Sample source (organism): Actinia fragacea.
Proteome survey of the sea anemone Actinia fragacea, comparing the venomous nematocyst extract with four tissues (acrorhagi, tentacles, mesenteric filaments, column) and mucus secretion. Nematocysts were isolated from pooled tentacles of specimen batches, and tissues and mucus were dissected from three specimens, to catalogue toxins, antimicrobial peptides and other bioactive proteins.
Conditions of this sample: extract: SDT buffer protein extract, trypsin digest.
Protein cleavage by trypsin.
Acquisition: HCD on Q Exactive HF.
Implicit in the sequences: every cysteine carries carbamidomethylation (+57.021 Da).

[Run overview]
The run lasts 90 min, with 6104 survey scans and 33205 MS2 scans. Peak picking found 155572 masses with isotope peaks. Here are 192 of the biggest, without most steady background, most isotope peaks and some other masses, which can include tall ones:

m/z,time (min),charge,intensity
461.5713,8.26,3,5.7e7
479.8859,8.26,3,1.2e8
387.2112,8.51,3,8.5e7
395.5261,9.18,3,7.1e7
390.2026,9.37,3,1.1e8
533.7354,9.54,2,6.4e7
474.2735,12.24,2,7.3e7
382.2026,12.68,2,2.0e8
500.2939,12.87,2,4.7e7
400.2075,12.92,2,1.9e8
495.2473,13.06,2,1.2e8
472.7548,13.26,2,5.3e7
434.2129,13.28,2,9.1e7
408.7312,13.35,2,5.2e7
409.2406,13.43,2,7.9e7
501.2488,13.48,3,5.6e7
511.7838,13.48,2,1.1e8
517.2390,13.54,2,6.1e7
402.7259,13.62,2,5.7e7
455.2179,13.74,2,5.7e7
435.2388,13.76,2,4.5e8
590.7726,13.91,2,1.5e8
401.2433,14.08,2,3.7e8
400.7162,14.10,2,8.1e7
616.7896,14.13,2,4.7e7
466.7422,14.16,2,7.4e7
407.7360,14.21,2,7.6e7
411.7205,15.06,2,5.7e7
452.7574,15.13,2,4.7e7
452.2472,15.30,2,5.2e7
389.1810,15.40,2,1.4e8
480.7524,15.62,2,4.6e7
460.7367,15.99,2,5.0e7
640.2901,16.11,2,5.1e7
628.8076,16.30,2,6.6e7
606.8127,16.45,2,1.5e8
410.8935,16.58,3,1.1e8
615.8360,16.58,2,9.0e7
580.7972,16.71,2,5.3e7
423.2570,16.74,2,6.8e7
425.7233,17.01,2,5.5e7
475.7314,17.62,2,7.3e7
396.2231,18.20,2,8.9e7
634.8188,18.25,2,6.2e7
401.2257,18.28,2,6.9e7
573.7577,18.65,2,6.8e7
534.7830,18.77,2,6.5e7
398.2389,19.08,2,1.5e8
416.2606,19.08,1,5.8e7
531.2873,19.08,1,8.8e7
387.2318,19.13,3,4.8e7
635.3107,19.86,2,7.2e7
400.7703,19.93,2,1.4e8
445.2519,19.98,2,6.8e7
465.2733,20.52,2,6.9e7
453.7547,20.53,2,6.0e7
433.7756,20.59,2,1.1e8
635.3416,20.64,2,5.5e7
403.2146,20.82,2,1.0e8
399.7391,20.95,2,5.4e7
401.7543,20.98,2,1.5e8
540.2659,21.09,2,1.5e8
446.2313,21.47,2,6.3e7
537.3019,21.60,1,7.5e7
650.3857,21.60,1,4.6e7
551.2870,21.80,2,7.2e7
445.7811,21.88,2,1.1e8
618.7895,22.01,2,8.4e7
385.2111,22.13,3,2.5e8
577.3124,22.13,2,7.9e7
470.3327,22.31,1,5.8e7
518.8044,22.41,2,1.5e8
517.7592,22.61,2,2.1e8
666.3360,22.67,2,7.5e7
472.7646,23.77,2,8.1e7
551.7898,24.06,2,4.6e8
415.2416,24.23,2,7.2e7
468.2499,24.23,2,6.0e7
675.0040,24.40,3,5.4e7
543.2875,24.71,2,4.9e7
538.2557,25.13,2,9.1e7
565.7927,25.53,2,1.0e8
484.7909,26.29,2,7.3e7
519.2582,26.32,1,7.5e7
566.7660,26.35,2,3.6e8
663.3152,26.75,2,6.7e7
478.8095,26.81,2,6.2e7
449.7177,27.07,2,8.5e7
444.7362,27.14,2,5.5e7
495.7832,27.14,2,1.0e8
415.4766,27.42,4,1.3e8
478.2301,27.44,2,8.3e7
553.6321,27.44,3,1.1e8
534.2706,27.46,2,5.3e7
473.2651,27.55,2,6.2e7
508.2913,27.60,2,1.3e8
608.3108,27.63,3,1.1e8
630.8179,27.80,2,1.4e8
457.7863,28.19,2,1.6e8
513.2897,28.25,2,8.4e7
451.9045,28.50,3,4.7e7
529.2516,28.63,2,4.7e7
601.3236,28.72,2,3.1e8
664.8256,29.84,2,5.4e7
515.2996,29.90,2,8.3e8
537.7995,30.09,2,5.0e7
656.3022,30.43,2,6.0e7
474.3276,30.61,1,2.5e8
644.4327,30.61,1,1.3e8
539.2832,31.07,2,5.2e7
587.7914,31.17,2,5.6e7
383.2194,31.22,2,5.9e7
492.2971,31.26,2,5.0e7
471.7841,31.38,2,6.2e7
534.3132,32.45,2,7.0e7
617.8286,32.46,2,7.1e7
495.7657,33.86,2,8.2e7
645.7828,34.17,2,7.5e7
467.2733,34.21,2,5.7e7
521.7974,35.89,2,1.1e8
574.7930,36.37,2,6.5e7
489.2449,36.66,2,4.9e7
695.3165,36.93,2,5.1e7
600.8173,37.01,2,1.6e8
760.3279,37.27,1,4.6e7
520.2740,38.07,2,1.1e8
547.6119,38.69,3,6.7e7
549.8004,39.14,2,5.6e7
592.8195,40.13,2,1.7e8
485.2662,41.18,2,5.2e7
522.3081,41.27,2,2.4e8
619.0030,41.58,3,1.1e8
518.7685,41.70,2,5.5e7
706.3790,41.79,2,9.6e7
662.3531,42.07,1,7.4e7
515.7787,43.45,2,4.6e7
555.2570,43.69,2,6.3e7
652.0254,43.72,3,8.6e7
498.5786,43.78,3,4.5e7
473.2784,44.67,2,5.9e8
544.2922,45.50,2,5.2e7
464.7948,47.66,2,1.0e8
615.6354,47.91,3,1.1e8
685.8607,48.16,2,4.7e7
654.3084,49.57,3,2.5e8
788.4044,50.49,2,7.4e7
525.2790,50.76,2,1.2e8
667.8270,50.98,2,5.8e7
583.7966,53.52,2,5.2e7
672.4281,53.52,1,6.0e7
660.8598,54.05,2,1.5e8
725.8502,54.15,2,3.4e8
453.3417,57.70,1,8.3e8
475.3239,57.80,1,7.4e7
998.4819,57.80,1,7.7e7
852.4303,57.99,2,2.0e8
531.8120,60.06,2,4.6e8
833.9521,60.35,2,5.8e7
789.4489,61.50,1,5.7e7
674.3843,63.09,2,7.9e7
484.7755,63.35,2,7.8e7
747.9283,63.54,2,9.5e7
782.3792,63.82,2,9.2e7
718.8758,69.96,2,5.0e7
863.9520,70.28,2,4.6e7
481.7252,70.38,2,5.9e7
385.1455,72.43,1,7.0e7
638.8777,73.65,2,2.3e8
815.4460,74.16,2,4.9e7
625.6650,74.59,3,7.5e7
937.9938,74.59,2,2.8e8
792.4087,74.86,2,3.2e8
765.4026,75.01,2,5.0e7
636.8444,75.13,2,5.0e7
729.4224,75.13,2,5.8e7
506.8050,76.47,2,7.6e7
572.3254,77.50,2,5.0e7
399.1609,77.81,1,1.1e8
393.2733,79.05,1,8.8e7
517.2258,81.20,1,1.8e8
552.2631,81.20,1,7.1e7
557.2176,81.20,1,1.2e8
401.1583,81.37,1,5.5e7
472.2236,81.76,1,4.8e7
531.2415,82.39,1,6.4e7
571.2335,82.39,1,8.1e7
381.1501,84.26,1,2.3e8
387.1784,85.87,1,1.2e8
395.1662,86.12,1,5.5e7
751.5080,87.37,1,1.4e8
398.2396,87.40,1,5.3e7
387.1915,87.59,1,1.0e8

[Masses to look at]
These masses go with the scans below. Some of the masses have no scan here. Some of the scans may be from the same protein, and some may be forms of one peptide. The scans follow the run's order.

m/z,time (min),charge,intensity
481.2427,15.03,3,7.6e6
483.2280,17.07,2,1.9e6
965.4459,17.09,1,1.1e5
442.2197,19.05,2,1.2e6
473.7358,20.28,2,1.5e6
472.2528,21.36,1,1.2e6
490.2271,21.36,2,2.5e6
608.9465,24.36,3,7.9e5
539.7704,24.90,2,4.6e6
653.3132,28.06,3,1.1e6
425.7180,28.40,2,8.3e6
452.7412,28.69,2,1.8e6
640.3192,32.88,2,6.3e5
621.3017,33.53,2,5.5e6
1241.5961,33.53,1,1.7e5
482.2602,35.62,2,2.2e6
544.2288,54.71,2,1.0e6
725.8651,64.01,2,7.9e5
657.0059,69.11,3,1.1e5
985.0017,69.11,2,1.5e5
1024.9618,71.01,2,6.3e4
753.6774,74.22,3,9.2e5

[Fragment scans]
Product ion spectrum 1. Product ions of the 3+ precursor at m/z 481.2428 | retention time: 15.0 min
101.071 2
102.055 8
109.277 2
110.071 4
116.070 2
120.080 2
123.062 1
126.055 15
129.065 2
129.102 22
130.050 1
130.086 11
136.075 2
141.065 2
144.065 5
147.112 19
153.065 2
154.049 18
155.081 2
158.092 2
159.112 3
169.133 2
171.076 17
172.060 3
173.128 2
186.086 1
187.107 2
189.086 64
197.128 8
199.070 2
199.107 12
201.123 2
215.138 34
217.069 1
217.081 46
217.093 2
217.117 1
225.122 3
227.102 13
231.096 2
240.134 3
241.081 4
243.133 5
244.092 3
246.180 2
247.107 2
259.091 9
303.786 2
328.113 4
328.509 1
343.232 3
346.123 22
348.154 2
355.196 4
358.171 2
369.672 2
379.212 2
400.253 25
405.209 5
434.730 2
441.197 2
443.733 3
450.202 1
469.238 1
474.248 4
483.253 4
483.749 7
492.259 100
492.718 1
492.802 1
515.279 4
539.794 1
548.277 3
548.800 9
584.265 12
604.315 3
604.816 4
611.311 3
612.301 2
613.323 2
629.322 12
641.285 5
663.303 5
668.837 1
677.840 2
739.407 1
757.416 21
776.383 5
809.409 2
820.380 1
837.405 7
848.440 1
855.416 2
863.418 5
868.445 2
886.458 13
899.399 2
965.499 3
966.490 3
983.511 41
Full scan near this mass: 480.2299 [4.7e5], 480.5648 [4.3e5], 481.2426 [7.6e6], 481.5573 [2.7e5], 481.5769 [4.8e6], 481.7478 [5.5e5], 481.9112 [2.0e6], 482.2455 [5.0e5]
Rank 1: unassigned

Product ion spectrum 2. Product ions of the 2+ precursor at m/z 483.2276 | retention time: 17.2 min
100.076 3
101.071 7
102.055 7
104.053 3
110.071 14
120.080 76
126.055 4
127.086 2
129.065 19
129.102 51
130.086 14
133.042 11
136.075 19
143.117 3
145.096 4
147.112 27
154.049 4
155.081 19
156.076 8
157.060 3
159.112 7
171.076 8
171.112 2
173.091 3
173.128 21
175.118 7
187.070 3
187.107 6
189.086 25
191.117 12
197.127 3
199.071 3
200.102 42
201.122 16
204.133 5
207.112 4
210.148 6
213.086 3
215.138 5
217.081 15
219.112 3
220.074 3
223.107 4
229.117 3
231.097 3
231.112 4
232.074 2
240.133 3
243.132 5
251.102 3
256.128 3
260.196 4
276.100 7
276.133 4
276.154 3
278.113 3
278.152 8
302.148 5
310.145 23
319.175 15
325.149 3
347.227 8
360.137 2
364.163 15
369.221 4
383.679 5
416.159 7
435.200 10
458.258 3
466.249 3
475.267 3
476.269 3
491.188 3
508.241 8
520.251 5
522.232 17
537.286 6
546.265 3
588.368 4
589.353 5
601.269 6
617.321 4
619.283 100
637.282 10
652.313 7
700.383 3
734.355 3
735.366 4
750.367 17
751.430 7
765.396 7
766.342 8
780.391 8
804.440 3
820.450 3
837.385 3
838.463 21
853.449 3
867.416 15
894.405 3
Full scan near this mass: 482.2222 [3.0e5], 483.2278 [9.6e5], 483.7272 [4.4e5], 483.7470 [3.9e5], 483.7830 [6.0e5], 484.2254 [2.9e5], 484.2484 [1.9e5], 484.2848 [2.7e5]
Rank 1: AGAFPSACGK
Confidence in the match: 0.99
From: phosphoenolpyruvate carboxykinase (GTP) (LOC116303070, A0A6P8IMW7, Actinia tenebrosa)
Fragment annotation:
m/z 101.071: a2
m/z 120.080: F immonium
m/z 129.065: b2
m/z 129.102: y1-H2O
m/z 130.086: y1-NH3
m/z 133.042: C(cam) immonium
m/z 147.112: y1
m/z 187.107: y2-NH3
m/z 191.117: int AF-CO
m/z 200.102: b3
m/z 204.133: y2
m/z 219.112: int AF
m/z 232.074: int AC
m/z 256.128: int PSA
m/z 276.133: int GAF
m/z 310.145: y6++
m/z 364.163: y3
m/z 383.679: y7++
m/z 416.159: int PSAC
m/z 435.200: y4
m/z 522.232: y5
m/z 601.269: y6-H2O
m/z 619.283: y6
m/z 837.385: y8
m/z 894.405: y9

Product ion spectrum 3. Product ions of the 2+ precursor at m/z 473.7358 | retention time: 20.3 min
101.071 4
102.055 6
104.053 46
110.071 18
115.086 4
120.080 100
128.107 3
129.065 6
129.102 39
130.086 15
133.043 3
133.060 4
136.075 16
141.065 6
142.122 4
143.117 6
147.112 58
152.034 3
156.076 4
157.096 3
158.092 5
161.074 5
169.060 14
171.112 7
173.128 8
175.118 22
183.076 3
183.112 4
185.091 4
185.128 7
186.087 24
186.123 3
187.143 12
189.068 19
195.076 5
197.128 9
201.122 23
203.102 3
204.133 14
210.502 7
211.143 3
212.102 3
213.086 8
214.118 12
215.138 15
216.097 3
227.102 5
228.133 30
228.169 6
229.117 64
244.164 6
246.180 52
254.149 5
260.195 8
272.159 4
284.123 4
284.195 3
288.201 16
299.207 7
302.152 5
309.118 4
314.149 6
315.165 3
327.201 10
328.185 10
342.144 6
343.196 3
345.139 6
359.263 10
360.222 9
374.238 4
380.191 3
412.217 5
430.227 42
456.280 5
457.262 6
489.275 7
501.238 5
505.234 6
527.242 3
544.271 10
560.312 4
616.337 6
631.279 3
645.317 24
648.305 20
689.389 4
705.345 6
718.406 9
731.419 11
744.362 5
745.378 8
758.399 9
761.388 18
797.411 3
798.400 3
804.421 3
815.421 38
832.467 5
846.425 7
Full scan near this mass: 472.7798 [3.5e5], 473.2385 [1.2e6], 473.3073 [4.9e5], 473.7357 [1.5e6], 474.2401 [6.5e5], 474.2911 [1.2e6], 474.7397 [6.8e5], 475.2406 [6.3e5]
Rank 1: MGLTNPEGK
Confidence in the match: 0.99
From: phosphoenolpyruvate carboxykinase (GTP) (LOC116303070, A0A6P8IMW7, Actinia tenebrosa)
Fragment annotation:
m/z 102.055: E immonium
m/z 104.053: M immonium
m/z 129.102: y1-H2O
m/z 130.086: y1-NH3
m/z 147.112: y1
m/z 161.074: a2
m/z 186.123: y2-H2O
m/z 189.068: b2
m/z 204.133: y2
m/z 254.149: int GLT-H2O
m/z 272.159: int GLT
m/z 284.123: int PEG
m/z 302.152: b3
m/z 315.165: y3-H2O
m/z 412.217: y4-H2O
m/z 430.227: y4
m/z 527.242: y5-NH3
m/z 544.271: y5
m/z 645.317: y6
m/z 758.399: y7
m/z 797.411: y8-H2O
m/z 798.400: y8-NH3
m/z 815.421: y8

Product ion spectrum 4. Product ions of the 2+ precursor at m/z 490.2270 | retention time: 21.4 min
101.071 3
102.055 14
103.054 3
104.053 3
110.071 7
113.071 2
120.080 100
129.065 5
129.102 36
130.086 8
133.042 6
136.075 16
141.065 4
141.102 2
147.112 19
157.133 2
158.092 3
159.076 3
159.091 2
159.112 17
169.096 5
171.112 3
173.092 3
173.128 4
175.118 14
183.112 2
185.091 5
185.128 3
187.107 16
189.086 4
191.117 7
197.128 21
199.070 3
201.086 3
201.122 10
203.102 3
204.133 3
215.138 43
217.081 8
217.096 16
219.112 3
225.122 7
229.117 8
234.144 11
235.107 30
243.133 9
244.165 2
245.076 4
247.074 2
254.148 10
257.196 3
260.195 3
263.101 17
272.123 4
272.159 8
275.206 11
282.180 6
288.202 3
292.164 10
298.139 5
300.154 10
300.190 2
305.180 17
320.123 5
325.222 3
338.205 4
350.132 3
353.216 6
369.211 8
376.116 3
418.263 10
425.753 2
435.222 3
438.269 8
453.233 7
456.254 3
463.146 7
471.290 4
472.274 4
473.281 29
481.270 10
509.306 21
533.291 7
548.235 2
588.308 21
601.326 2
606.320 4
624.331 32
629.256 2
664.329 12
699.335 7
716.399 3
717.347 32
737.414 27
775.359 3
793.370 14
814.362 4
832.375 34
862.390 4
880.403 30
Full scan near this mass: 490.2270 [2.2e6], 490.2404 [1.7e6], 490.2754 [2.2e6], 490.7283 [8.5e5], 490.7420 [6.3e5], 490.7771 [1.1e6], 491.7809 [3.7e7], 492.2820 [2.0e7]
Rank 1: FDEDGQLR
Confidence in the match: 0.99
From: phosphoenolpyruvate carboxykinase (GTP) (LOC116303070, A0A6P8IMW7, Actinia tenebrosa)
Fragment annotation:
m/z 101.071: Q immonium
m/z 102.055: E immonium
m/z 120.080: F immonium
m/z 158.092: y1-NH3
m/z 175.118: y1
m/z 235.107: a2
m/z 263.101: b2
m/z 288.202: y2
m/z 456.254: y4-NH3
m/z 473.281: y4
m/z 588.308: y5
m/z 699.335: y6-H2O
m/z 717.347: y6
m/z 814.362: y7-H2O
m/z 832.375: y7

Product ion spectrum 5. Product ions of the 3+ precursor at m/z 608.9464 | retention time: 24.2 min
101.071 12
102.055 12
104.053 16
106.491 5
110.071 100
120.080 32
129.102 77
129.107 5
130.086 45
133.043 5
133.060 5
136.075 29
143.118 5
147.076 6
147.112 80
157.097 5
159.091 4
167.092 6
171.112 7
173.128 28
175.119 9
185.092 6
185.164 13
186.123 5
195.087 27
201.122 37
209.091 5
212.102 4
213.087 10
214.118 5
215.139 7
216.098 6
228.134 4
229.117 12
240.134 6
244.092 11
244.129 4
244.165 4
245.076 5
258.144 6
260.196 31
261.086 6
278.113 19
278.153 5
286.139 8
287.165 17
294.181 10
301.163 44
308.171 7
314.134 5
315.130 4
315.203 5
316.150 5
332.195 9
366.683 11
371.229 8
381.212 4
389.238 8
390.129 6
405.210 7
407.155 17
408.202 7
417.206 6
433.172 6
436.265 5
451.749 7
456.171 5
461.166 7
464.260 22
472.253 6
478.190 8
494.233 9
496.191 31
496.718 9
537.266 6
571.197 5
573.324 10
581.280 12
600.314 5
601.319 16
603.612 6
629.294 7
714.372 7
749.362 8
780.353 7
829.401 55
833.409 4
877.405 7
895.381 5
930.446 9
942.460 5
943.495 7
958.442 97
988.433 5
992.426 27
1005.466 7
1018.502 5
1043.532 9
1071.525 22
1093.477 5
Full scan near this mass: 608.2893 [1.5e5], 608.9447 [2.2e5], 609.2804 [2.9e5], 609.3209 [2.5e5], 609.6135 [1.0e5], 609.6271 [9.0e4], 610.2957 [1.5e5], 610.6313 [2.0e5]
Rank 1: HGLVGHMTPDNEDQFK
Confidence in the match: 0.99
From: Protein disulfide-isomerase (LOC116299976, A0A6P8I7L6, Actinia tenebrosa)
Fragment annotation:
m/z 101.071: Q immonium
m/z 102.055: E immonium
m/z 104.053: M immonium
m/z 110.071: H immonium
m/z 120.080: F immonium
m/z 129.102: y1-H2O
m/z 130.086: y1-NH3
m/z 147.112: y1
m/z 167.092: a2
m/z 195.087: b2
m/z 294.181: y2
m/z 301.163: b6++
m/z 308.171: b3
m/z 314.134: int TPD
m/z 366.683: b7++
m/z 405.210: y3-NH3
m/z 408.202: b8-H2O++
m/z 417.206: b8++
m/z 436.265: a5
m/z 456.171: int PDNE
m/z 464.260: b5
m/z 496.718: y8++
m/z 537.266: y4
m/z 571.197: int PDNED
m/z 573.324: a6
m/z 601.319: b6
m/z 780.353: y6
m/z 833.409: b8
m/z 895.381: y7
m/z 992.426: y8
m/z 1093.477: y9

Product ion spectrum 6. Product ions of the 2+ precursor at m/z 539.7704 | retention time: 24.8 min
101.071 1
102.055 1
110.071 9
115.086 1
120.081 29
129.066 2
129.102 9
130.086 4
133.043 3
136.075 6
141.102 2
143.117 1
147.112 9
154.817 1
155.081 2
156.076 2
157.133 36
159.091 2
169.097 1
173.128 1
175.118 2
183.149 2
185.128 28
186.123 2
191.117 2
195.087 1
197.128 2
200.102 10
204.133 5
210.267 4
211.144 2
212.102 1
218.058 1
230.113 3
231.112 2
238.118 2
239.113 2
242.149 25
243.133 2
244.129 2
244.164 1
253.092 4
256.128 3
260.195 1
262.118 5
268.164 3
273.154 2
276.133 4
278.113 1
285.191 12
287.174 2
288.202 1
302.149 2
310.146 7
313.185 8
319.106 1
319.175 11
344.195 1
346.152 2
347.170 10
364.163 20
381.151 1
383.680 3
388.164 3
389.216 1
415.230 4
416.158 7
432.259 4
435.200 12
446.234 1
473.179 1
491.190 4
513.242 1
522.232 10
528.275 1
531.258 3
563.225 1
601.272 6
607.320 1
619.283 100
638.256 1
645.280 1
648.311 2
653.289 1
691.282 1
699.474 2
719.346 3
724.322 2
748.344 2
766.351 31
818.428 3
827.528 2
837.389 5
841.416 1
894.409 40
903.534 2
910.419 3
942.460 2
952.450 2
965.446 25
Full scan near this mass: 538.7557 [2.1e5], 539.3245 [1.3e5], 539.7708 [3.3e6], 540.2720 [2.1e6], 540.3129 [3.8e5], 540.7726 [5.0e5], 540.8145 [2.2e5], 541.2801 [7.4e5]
Against scan 2, the neutral mass is about 113.09 Da heavier. Recurring here: scan 2's y3, y4, y5, y6, y6++, y7++, y8 and y9. Shifted by that mass: that scan's b2 to 242.149 (b3 here), b3 to 313.185 (b4 here).
Rank 1: IAGAFPSACGK
Confidence in the match: 0.99
From: phosphoenolpyruvate carboxykinase (GTP) (LOC116303070, A0A6P8IMW7, Actinia tenebrosa)
Fragment annotation:
m/z 101.071: int AG-CO
m/z 120.081: F immonium
m/z 129.066: int AG
m/z 129.102: y1-H2O
m/z 130.086: y1-NH3
m/z 133.043: C(cam) immonium
m/z 147.112: y1
m/z 157.133: a2
m/z 185.128: b2
m/z 186.123: y2-H2O
m/z 200.102: int AGA
m/z 204.133: y2
m/z 218.058: int CG
m/z 238.118: int PSA-H2O
m/z 242.149: b3
m/z 256.128: int PSA
m/z 276.133: int GAF
m/z 285.191: a4
m/z 310.146: y6++
m/z 313.185: b4
m/z 319.106: int SAC
m/z 346.152: y3-H2O
m/z 347.170: int AGAF
m/z 364.163: y3
m/z 383.680: y7++
m/z 416.158: int PSAC
m/z 435.200: y4
m/z 473.179: int PSACG
m/z 522.232: y5
m/z 531.258: precursor-NH3++
m/z 601.272: y6-H2O
m/z 619.283: y6
m/z 748.344: y7-H2O
m/z 766.351: y7
m/z 837.389: y8
m/z 894.409: y9
m/z 965.446: y10

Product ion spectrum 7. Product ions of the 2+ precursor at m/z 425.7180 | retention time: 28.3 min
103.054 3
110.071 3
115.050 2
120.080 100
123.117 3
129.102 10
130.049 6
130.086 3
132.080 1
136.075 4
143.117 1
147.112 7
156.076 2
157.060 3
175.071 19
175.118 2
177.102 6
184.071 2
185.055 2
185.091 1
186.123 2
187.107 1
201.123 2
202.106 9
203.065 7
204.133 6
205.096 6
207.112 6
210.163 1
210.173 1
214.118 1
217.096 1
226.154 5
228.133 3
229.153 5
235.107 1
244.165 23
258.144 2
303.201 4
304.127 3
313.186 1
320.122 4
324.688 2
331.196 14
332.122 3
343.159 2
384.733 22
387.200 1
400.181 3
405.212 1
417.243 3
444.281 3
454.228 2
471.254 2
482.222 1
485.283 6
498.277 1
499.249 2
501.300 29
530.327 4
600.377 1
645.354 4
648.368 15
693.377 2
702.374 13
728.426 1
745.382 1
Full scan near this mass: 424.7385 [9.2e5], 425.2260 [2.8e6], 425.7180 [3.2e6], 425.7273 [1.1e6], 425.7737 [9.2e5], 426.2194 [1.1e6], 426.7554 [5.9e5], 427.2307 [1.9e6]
Rank 1: DSFGISPK
Confidence in the match: 0.99
From: Protein disulfide-isomerase (LOC116299976, A0A6P8I7L6, Actinia tenebrosa)
Fragment annotation:
m/z 120.080: F immonium
m/z 129.102: y1-H2O
m/z 130.086: y1-NH3
m/z 147.112: y1
m/z 175.071: a2
m/z 177.102: int FG-CO
m/z 185.055: b2-H2O
m/z 185.091: int SP
m/z 201.123: int IS
m/z 203.065: b2
m/z 205.096: int FG
m/z 207.112: int SF-CO
m/z 217.096: int SF-H2O
m/z 226.154: y2-H2O
m/z 235.107: int SF
m/z 244.165: y2
m/z 258.144: int GIS
m/z 313.186: y3-H2O
m/z 324.688: y6++
m/z 331.196: y3
m/z 332.122: b3-H2O
m/z 405.212: int SFGI
m/z 444.281: y4
m/z 501.300: y5
m/z 648.368: y6

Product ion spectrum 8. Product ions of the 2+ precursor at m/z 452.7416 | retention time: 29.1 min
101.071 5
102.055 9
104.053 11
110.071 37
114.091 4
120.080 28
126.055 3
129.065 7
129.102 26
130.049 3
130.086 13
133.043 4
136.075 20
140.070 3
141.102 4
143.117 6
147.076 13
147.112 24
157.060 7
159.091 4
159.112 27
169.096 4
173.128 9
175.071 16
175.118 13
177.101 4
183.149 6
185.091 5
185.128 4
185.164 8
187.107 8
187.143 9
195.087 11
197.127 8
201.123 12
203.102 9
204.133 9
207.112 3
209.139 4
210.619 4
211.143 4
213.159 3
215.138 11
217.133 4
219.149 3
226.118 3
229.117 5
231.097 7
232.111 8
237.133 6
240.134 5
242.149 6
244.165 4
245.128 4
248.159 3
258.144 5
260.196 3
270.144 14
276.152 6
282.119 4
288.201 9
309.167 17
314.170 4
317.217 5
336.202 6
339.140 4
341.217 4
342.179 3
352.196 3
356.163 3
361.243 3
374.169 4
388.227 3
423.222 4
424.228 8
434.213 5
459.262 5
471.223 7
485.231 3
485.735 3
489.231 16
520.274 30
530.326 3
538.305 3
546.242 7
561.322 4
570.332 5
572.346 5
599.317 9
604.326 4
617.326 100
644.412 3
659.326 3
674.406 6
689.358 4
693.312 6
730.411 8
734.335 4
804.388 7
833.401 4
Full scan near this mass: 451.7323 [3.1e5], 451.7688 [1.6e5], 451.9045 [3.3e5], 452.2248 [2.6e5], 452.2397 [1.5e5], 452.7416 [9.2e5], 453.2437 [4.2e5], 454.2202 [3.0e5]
Rank 1: SSLPPFEK
Confidence in the match: 0.99
From: phosphoenolpyruvate carboxykinase (GTP) (LOC116303070, A0A6P8IMW7, Actinia tenebrosa)
Fragment annotation:
m/z 102.055: E immonium
m/z 120.080: F immonium
m/z 129.102: y1-H2O
m/z 130.086: y1-NH3
m/z 147.076: a2
m/z 147.112: y1
m/z 157.060: b2-H2O
m/z 175.071: b2
m/z 258.144: y2-H2O
m/z 270.144: b3-H2O
m/z 276.152: y2
m/z 309.167: y5++
m/z 342.179: int PPF
m/z 374.169: int PFE
m/z 423.222: y3
m/z 471.223: int PPFE
m/z 520.274: y4
m/z 599.317: y5-H2O
m/z 617.326: y5
m/z 730.411: y6

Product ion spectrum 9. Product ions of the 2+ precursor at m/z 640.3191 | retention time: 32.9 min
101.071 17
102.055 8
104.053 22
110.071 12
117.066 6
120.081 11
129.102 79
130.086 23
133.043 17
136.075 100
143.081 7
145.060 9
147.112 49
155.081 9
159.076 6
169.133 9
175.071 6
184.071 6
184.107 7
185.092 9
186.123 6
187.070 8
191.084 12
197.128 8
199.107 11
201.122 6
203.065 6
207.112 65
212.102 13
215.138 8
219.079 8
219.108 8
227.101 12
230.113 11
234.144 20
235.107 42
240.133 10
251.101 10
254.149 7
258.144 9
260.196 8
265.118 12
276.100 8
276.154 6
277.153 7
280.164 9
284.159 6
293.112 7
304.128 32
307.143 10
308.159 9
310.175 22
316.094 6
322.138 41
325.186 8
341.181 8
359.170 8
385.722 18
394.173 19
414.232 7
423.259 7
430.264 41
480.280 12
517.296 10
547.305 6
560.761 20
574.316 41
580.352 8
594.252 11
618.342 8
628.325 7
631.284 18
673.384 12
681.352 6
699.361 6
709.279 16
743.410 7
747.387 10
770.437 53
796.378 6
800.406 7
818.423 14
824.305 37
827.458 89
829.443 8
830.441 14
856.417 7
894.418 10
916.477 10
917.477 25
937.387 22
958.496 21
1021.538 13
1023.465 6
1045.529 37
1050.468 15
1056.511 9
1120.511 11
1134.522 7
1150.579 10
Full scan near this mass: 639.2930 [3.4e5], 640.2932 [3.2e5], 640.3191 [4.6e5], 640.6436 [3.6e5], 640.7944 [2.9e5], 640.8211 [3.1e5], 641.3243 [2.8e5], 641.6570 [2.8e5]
Rank 1: AYSMGPVGSPVSK
Confidence in the match: 0.99
From: phosphoenolpyruvate carboxykinase (GTP) (LOC116303070, A0A6P8IMW7, Actinia tenebrosa)
Fragment annotation:
m/z 104.053: M immonium
m/z 117.066: int GS-CO
m/z 129.102: y1-H2O
m/z 130.086: y1-NH3
m/z 136.075: Y immonium
m/z 145.060: int GS
m/z 147.112: y1
m/z 155.081: int GP
m/z 169.133: int PV-CO
m/z 185.092: int SP
m/z 191.084: int SM-CO
m/z 197.128: int PV
m/z 207.112: a2
m/z 219.079: int SM
m/z 234.144: y2
m/z 235.107: b2
m/z 251.101: int YS
m/z 254.149: int GPV
m/z 276.100: int SMG
m/z 284.159: int SPV
m/z 304.128: b3-H2O
m/z 322.138: b3
m/z 341.181: int PVGS
m/z 385.722: y8++
m/z 414.232: y9++
m/z 430.264: y4
m/z 517.296: y5
m/z 574.316: y6
m/z 673.384: y7
m/z 770.437: y8
m/z 827.458: y9
m/z 958.496: y10
m/z 1045.529: y11

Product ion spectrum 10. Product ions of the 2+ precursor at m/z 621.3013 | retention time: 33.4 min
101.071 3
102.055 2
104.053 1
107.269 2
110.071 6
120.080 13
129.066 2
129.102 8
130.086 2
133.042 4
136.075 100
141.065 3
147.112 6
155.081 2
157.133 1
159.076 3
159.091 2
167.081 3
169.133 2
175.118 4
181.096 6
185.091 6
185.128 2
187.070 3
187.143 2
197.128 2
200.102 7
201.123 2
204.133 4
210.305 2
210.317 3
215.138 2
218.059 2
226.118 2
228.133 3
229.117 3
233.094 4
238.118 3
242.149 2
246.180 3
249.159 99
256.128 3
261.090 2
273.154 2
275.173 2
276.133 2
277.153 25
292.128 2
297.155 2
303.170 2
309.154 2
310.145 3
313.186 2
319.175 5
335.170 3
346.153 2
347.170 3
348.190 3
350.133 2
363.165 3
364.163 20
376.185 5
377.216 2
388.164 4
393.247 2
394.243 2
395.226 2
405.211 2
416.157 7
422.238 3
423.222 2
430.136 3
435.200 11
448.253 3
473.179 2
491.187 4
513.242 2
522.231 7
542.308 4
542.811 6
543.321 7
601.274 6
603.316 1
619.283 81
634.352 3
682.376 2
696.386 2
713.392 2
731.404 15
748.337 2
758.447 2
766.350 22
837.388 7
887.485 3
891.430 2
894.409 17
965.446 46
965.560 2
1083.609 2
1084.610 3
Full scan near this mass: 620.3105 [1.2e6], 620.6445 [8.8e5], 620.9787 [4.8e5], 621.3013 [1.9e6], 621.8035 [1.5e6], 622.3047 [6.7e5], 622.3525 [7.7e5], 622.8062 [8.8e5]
Against scan 6, this peptide measures about 163.06 Da heavier. The peaks in common include scan 6's y4, y5, y6, y6++, y7, y8, y9 and y10. Moved by the same mass: that scan's b2 to 348.190 (b3 here), b3 to 405.211 (b4 here).
Rank 1: YIAGAFPSACGK
Confidence in the match: 0.99
From: phosphoenolpyruvate carboxykinase (GTP) (LOC116303070, A0A6P8IMW7, Actinia tenebrosa)
Fragment annotation:
m/z 101.071: int AG-CO
m/z 120.080: F immonium
m/z 129.066: int AG
m/z 129.102: y1-H2O
m/z 130.086: y1-NH3
m/z 133.042: C(cam) immonium
m/z 136.075: Y immonium
m/z 141.065: int SA-H2O
m/z 147.112: y1
m/z 157.133: int IA-CO
m/z 159.076: int SA
m/z 167.081: int PS-H2O
m/z 185.091: int PS
m/z 185.128: int IA
m/z 200.102: int AGA
m/z 204.133: y2
m/z 218.059: int CG
m/z 238.118: int PSA-H2O
m/z 242.149: int IAG
m/z 249.159: a2
m/z 256.128: int PSA
m/z 276.133: int GAF
m/z 277.153: b2
m/z 310.145: y6++
m/z 313.186: int IAGA
m/z 346.153: y3-H2O
m/z 347.170: int AGAF
m/z 348.190: b3
m/z 364.163: y3
m/z 377.216: a4
m/z 405.211: b4
m/z 416.157: int PSAC
m/z 435.200: y4
m/z 473.179: int PSACG
m/z 522.231: y5
m/z 601.274: y6-H2O
m/z 619.283: y6
m/z 748.337: y7-H2O
m/z 766.350: y7
m/z 837.388: y8
m/z 894.409: y9
m/z 965.446: y10

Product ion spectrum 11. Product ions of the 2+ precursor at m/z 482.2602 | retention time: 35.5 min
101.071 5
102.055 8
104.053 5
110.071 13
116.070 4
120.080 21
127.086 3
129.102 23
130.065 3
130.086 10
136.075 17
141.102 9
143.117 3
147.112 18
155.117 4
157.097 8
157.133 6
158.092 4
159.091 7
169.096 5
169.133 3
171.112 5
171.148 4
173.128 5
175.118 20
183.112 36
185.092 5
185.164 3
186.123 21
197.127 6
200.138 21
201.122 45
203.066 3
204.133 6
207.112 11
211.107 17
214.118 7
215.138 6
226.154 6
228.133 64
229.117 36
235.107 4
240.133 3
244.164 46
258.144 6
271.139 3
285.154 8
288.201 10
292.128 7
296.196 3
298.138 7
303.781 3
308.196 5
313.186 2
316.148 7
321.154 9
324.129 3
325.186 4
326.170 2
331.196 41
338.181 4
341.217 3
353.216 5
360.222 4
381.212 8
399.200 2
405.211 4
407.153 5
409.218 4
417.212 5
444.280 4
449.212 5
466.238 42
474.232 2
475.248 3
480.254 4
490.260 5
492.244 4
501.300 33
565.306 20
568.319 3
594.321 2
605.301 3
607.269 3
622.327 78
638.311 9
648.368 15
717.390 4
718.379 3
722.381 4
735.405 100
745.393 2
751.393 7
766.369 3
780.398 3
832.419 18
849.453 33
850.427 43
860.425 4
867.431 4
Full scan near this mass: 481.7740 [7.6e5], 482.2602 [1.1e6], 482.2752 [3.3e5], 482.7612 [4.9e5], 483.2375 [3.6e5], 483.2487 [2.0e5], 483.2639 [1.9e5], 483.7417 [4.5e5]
Relative to scan 7, this peptide measures about 113.08 Da heavier. Shared peaks include scan 7's y1, y2, y3, y4, y5 and y6. Moved by the same mass: scan 7's b2 to 316.148 (b3 here).
Rank 1: LDSFGISPK
Confidence in the match: 0.99
From: Protein disulfide-isomerase (LOC116299976, A0A6P8I7L6, Actinia tenebrosa)
Fragment annotation:
m/z 120.080: F immonium
m/z 129.102: y1-H2O
m/z 130.086: y1-NH3
m/z 147.112: y1
m/z 201.122: a2
m/z 211.107: b2-H2O
m/z 226.154: y2-H2O
m/z 229.117: b2
m/z 240.133: int GIS-H2O
m/z 244.164: y2
m/z 258.144: int GIS
m/z 292.128: int SFG
m/z 298.138: b3-H2O
m/z 313.186: y3-H2O
m/z 316.148: b3
m/z 331.196: y3
m/z 405.211: int SFGI
m/z 407.153: int DSFG
m/z 444.280: y4
m/z 501.300: y5
m/z 648.368: y6
m/z 717.390: y7-H2O
m/z 718.379: y7-NH3
m/z 735.405: y7
m/z 832.419: y8-H2O
m/z 850.427: y8

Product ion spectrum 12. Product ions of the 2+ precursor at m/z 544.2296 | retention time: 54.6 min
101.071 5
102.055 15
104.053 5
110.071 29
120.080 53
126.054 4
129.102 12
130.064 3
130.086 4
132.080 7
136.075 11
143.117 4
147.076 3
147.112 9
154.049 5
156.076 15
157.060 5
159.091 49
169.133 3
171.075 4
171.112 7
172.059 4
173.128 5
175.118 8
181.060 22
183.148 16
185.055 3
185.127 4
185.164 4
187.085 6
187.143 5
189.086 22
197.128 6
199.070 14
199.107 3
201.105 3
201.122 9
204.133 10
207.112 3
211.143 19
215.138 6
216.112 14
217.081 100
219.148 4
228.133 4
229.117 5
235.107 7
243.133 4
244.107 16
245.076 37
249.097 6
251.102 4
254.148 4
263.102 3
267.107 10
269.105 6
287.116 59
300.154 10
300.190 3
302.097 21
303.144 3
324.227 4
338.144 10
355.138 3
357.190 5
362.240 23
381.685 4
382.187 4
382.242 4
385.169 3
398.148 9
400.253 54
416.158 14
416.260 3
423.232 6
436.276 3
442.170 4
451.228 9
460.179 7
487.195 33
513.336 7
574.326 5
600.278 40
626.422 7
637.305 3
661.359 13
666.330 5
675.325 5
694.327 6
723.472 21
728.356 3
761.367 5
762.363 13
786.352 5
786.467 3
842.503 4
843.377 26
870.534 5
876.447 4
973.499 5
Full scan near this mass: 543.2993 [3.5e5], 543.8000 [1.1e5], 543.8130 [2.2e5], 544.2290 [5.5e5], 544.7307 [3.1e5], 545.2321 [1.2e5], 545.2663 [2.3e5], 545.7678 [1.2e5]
Rank 1: DEGWLAEHM
Confidence in the match: 0.99
From: phosphoenolpyruvate carboxykinase (GTP) (LOC116303070, A0A6P8IMW7, Actinia tenebrosa)
Fragment annotation:
m/z 102.055: E immonium
m/z 104.053: M immonium
m/z 110.071: H immonium
m/z 159.091: W immonium
m/z 217.081: a2
m/z 245.076: b2
m/z 269.105: y2-H2O
m/z 287.116: y2
m/z 302.097: b3
m/z 338.144: int AEH
m/z 357.190: int GWL
m/z 398.148: y3-H2O
m/z 416.158: y3
m/z 451.228: int LAEH
m/z 487.195: y4
m/z 600.278: y5
m/z 786.352: y6
m/z 843.377: y7

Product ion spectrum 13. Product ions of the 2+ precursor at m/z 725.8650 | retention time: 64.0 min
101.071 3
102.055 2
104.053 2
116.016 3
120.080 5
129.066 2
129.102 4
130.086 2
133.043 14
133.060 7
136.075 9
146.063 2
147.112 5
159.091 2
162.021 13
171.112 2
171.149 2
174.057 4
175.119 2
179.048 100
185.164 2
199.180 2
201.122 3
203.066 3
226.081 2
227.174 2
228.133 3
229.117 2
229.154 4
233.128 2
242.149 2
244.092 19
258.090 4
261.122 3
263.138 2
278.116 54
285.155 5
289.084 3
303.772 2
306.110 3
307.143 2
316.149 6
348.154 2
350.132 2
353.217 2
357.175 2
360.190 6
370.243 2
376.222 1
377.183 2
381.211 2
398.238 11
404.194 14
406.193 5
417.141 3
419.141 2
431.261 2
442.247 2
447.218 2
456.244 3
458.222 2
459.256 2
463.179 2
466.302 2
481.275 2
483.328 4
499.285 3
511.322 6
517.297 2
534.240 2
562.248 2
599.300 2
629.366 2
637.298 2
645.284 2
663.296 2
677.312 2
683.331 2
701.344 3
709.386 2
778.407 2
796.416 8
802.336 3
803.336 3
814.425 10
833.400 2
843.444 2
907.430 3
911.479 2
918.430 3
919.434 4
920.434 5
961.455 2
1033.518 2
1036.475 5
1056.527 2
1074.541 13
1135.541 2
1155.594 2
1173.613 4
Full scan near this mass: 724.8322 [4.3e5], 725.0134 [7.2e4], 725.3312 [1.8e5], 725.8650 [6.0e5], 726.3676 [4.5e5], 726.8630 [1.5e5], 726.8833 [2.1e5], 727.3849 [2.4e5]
Rank 1: IGVQITDSPYVVC
Confidence in the match: 0.99
From: phosphoenolpyruvate carboxykinase (GTP) (LOC116303070, A0A6P8IMW7, Actinia tenebrosa)
Fragment annotation:
m/z 101.071: Q immonium
m/z 133.043: C(cam) immonium
m/z 136.075: Y immonium
m/z 171.112: b2
m/z 179.048: y1
m/z 203.066: int DS
m/z 228.133: int VQ
m/z 233.128: int PY-CO
m/z 242.149: int QI
m/z 261.122: int PY
m/z 263.138: int YV
m/z 278.116: y2
m/z 285.155: int GVQ
m/z 348.154: int SPY
m/z 360.190: int PYV
m/z 370.243: a4
m/z 377.183: y3
m/z 381.211: b4-NH3
m/z 398.238: b4
m/z 447.218: int SPYV
m/z 458.222: int QITD
m/z 459.256: int PYVV
m/z 463.179: int DSPY
m/z 483.328: a5
m/z 511.322: b5
m/z 637.298: y5
m/z 709.386: b7-H2O
m/z 796.416: b8-H2O
m/z 814.425: b8
m/z 911.479: b9
m/z 1056.527: b10-H2O
m/z 1074.541: b10
m/z 1155.594: b11-H2O
m/z 1173.613: b11

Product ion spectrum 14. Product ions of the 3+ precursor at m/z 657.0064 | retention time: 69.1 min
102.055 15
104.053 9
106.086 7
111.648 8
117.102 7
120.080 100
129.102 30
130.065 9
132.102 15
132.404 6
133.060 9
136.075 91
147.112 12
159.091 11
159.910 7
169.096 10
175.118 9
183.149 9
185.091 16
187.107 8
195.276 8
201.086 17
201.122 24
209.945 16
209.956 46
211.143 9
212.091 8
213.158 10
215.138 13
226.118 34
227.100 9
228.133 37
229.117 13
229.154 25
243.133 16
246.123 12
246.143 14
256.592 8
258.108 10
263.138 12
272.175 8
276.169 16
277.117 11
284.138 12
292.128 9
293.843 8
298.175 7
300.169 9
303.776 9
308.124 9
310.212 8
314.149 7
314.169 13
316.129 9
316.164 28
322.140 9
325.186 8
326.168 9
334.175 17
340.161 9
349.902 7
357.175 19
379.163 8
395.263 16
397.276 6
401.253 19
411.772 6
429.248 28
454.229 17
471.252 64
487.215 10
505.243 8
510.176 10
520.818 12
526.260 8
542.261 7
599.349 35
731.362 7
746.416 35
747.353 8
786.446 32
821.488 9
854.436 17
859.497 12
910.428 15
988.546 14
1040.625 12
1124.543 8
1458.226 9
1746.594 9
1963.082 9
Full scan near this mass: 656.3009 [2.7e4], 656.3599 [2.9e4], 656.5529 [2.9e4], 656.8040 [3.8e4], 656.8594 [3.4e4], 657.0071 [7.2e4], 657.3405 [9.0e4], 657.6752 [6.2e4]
Rank 1: VQEFVSGYAEIFKPQNI
Confidence in the match: 0.99
From: phosphoenolpyruvate carboxykinase (GTP) (LOC116303070, A0A6P8IMW7, Actinia tenebrosa)
Fragment annotation:
m/z 102.055: E immonium
m/z 120.080: F immonium
m/z 132.102: y1
m/z 136.075: Y immonium
m/z 228.133: b2
m/z 229.117: y2-NH3
m/z 246.143: y2
m/z 292.128: int GYA
m/z 308.124: int SGY
m/z 314.169: int AEI
m/z 316.164: int FVS-H2O
m/z 334.175: int FVS
m/z 340.161: int PQN
m/z 357.175: b3
m/z 454.229: y4-NH3
m/z 471.252: y4
m/z 487.215: b4-NH3
m/z 599.349: y5
m/z 746.416: y6
m/z 747.353: b7
m/z 859.497: y7
m/z 910.428: b8
m/z 988.546: y8

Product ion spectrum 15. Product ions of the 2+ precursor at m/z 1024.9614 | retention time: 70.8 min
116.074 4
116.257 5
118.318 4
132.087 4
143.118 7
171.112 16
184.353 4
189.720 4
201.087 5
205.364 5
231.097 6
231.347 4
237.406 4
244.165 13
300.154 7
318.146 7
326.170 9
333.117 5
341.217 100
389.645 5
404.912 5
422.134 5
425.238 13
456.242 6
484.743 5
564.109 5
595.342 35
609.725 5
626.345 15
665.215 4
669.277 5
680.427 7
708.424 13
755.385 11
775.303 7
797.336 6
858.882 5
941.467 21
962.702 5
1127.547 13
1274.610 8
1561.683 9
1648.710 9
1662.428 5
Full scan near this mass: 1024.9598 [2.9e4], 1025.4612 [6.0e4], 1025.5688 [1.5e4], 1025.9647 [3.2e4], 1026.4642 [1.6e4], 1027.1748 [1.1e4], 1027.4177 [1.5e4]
Rank 1: VAETSDGDFWWEGLDPPK
Confidence in the match: 0.99
From: phosphoenolpyruvate carboxykinase (GTP) (LOC116303070, A0A6P8IMW7, Actinia tenebrosa)
Fragment annotation:
m/z 143.118: a2
m/z 171.112: b2
m/z 201.087: int AE
m/z 231.097: int ET
m/z 244.165: y2
m/z 300.154: b3
m/z 326.170: int LDP
m/z 341.217: y3
m/z 456.242: y4
m/z 626.345: y6
m/z 755.385: y7
m/z 775.303: b8
m/z 941.467: y8
m/z 1127.547: y9
m/z 1274.610: y10
m/z 1561.683: y13
m/z 1648.710: y14

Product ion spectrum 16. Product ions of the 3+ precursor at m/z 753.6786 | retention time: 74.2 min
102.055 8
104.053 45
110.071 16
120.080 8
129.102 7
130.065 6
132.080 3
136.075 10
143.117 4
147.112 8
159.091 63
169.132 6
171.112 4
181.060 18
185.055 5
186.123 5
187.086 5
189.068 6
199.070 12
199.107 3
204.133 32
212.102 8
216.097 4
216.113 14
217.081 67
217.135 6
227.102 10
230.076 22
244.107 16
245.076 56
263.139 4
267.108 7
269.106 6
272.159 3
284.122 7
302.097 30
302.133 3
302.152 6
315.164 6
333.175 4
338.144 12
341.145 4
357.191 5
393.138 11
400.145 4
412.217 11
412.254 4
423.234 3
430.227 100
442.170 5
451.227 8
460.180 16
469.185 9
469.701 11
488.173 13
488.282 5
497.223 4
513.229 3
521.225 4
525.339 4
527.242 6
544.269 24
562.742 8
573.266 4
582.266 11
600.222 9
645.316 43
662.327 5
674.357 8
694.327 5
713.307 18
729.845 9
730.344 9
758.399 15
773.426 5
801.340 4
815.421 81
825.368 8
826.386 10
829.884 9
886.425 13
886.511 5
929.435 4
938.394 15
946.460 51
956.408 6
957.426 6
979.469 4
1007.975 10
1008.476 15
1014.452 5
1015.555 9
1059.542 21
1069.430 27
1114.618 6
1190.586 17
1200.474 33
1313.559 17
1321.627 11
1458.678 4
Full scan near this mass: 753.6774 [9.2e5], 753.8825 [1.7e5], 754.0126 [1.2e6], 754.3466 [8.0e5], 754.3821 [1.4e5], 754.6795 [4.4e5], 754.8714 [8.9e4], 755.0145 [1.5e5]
Compared with scan 12, this peptide measures about 1171.57 Da heavier. Recurring here: that scan's b2 and b3. Shifted by that mass: that scan's y2 to 1458.678 (y13 here).
Rank 1: DEGWLAEHMMIMGLTNPEGK
Confidence in the match: 0.99
From: phosphoenolpyruvate carboxykinase (GTP) (LOC116303070, A0A6P8IMW7, Actinia tenebrosa)
Fragment annotation:
m/z 102.055: E immonium
m/z 104.053: M immonium
m/z 110.071: H immonium
m/z 129.102: y1-H2O
m/z 143.117: int GL-CO
m/z 147.112: y1
m/z 159.091: W immonium
m/z 171.112: int GL
m/z 186.123: y2-H2O
m/z 189.068: int MG
m/z 199.107: int PE-CO
m/z 204.133: y2
m/z 212.102: int NP
m/z 216.097: int TN
m/z 216.113: int GW-CO
m/z 217.081: a2
m/z 227.102: int PE
m/z 244.107: int GW
m/z 245.076: b2
m/z 267.108: int EH
m/z 269.106: int HM
m/z 272.159: int GLT
m/z 284.122: int PEG
m/z 302.097: b3
m/z 302.152: int IMG
m/z 315.164: y3-H2O
m/z 333.175: y3
m/z 338.144: int AEH
m/z 341.145: int NPE
m/z 357.191: int GWL
m/z 400.145: int HMM
m/z 412.217: y4-H2O
m/z 430.227: y4
m/z 451.227: int LAEH
m/z 460.180: a4
m/z 469.185: int AEHM
m/z 469.701: b8++
m/z 488.173: b4
m/z 513.229: int HMMI
m/z 527.242: y5-NH3
m/z 544.269: y5
m/z 645.316: y6
m/z 729.845: y13++
m/z 730.344: y13++ iso1
m/z 758.399: y7
m/z 801.340: b7
m/z 815.421: y8
m/z 829.884: y15++
m/z 886.425: y16++
m/z 929.435: y9-NH3
m/z 938.394: b8
m/z 946.460: y9
m/z 979.469: y17++
m/z 1007.975: y18++
m/z 1008.476: y18++ iso1
m/z 1059.542: y10
m/z 1069.430: b9
m/z 1190.586: y11
m/z 1200.474: b10
m/z 1313.559: b11
m/z 1321.627: y12
m/z 1458.678: y13

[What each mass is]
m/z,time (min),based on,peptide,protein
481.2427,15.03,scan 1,unassigned,-
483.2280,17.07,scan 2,AGAFPSACGK,phosphoenolpyruvate carboxykinase (GTP) (A0A6P8IMW7)
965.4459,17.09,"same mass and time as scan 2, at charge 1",AGAFPSACGK,phosphoenolpyruvate carboxykinase (GTP) (A0A6P8IMW7)
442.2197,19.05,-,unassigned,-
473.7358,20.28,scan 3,MGLTNPEGK,phosphoenolpyruvate carboxykinase (GTP) (A0A6P8IMW7)
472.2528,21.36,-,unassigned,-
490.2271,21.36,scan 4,FDEDGQLR,phosphoenolpyruvate carboxykinase (GTP) (A0A6P8IMW7)
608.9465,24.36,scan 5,HGLVGHMTPDNEDQFK,Protein disulfide-isomerase (A0A6P8I7L6)
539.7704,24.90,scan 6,IAGAFPSACGK,phosphoenolpyruvate carboxykinase (GTP) (A0A6P8IMW7)
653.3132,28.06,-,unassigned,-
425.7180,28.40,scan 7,DSFGISPK,Protein disulfide-isomerase (A0A6P8I7L6)
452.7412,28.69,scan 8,SSLPPFEK,phosphoenolpyruvate carboxykinase (GTP) (A0A6P8IMW7)
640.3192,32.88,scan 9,AYSMGPVGSPVSK,phosphoenolpyruvate carboxykinase (GTP) (A0A6P8IMW7)
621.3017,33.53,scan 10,YIAGAFPSACGK,phosphoenolpyruvate carboxykinase (GTP) (A0A6P8IMW7)
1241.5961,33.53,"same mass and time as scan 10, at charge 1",YIAGAFPSACGK,phosphoenolpyruvate carboxykinase (GTP) (A0A6P8IMW7)
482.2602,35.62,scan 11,LDSFGISPK,Protein disulfide-isomerase (A0A6P8I7L6)
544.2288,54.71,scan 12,DEGWLAEHM,phosphoenolpyruvate carboxykinase (GTP) (A0A6P8IMW7)
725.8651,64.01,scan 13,IGVQITDSPYVVC,phosphoenolpyruvate carboxykinase (GTP) (A0A6P8IMW7)
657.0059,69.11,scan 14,VQEFVSGYAEIFKPQNI,phosphoenolpyruvate carboxykinase (GTP) (A0A6P8IMW7)
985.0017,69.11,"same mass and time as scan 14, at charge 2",VQEFVSGYAEIFKPQNI,phosphoenolpyruvate carboxykinase (GTP) (A0A6P8IMW7)
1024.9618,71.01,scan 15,VAETSDGDFWWEGLDPPK,phosphoenolpyruvate carboxykinase (GTP) (A0A6P8IMW7)
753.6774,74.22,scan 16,DEGWLAEHMMIMGLTNPEGK,phosphoenolpyruvate carboxykinase (GTP) (A0A6P8IMW7)

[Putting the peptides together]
- Scans 2, 3, 4, 6, 8, 9, 10, 12, 13, 14, 15 and 16: 12 peptides of phosphoenolpyruvate carboxykinase (GTP) (LOC116303070, A0A6P8IMW7, Actinia tenebrosa). These scans cover residues 31-38, 48-64, 165-190, 280-299, 302-313, 340-347 and 383-400 of its 644 residues.
- Scans 5, 7 and 11: 3 peptides of Protein disulfide-isomerase (LOC116299976, A0A6P8I7L6, Actinia tenebrosa). These scans cover residues 1025-1040 and 1093-1101 of its 1286 residues.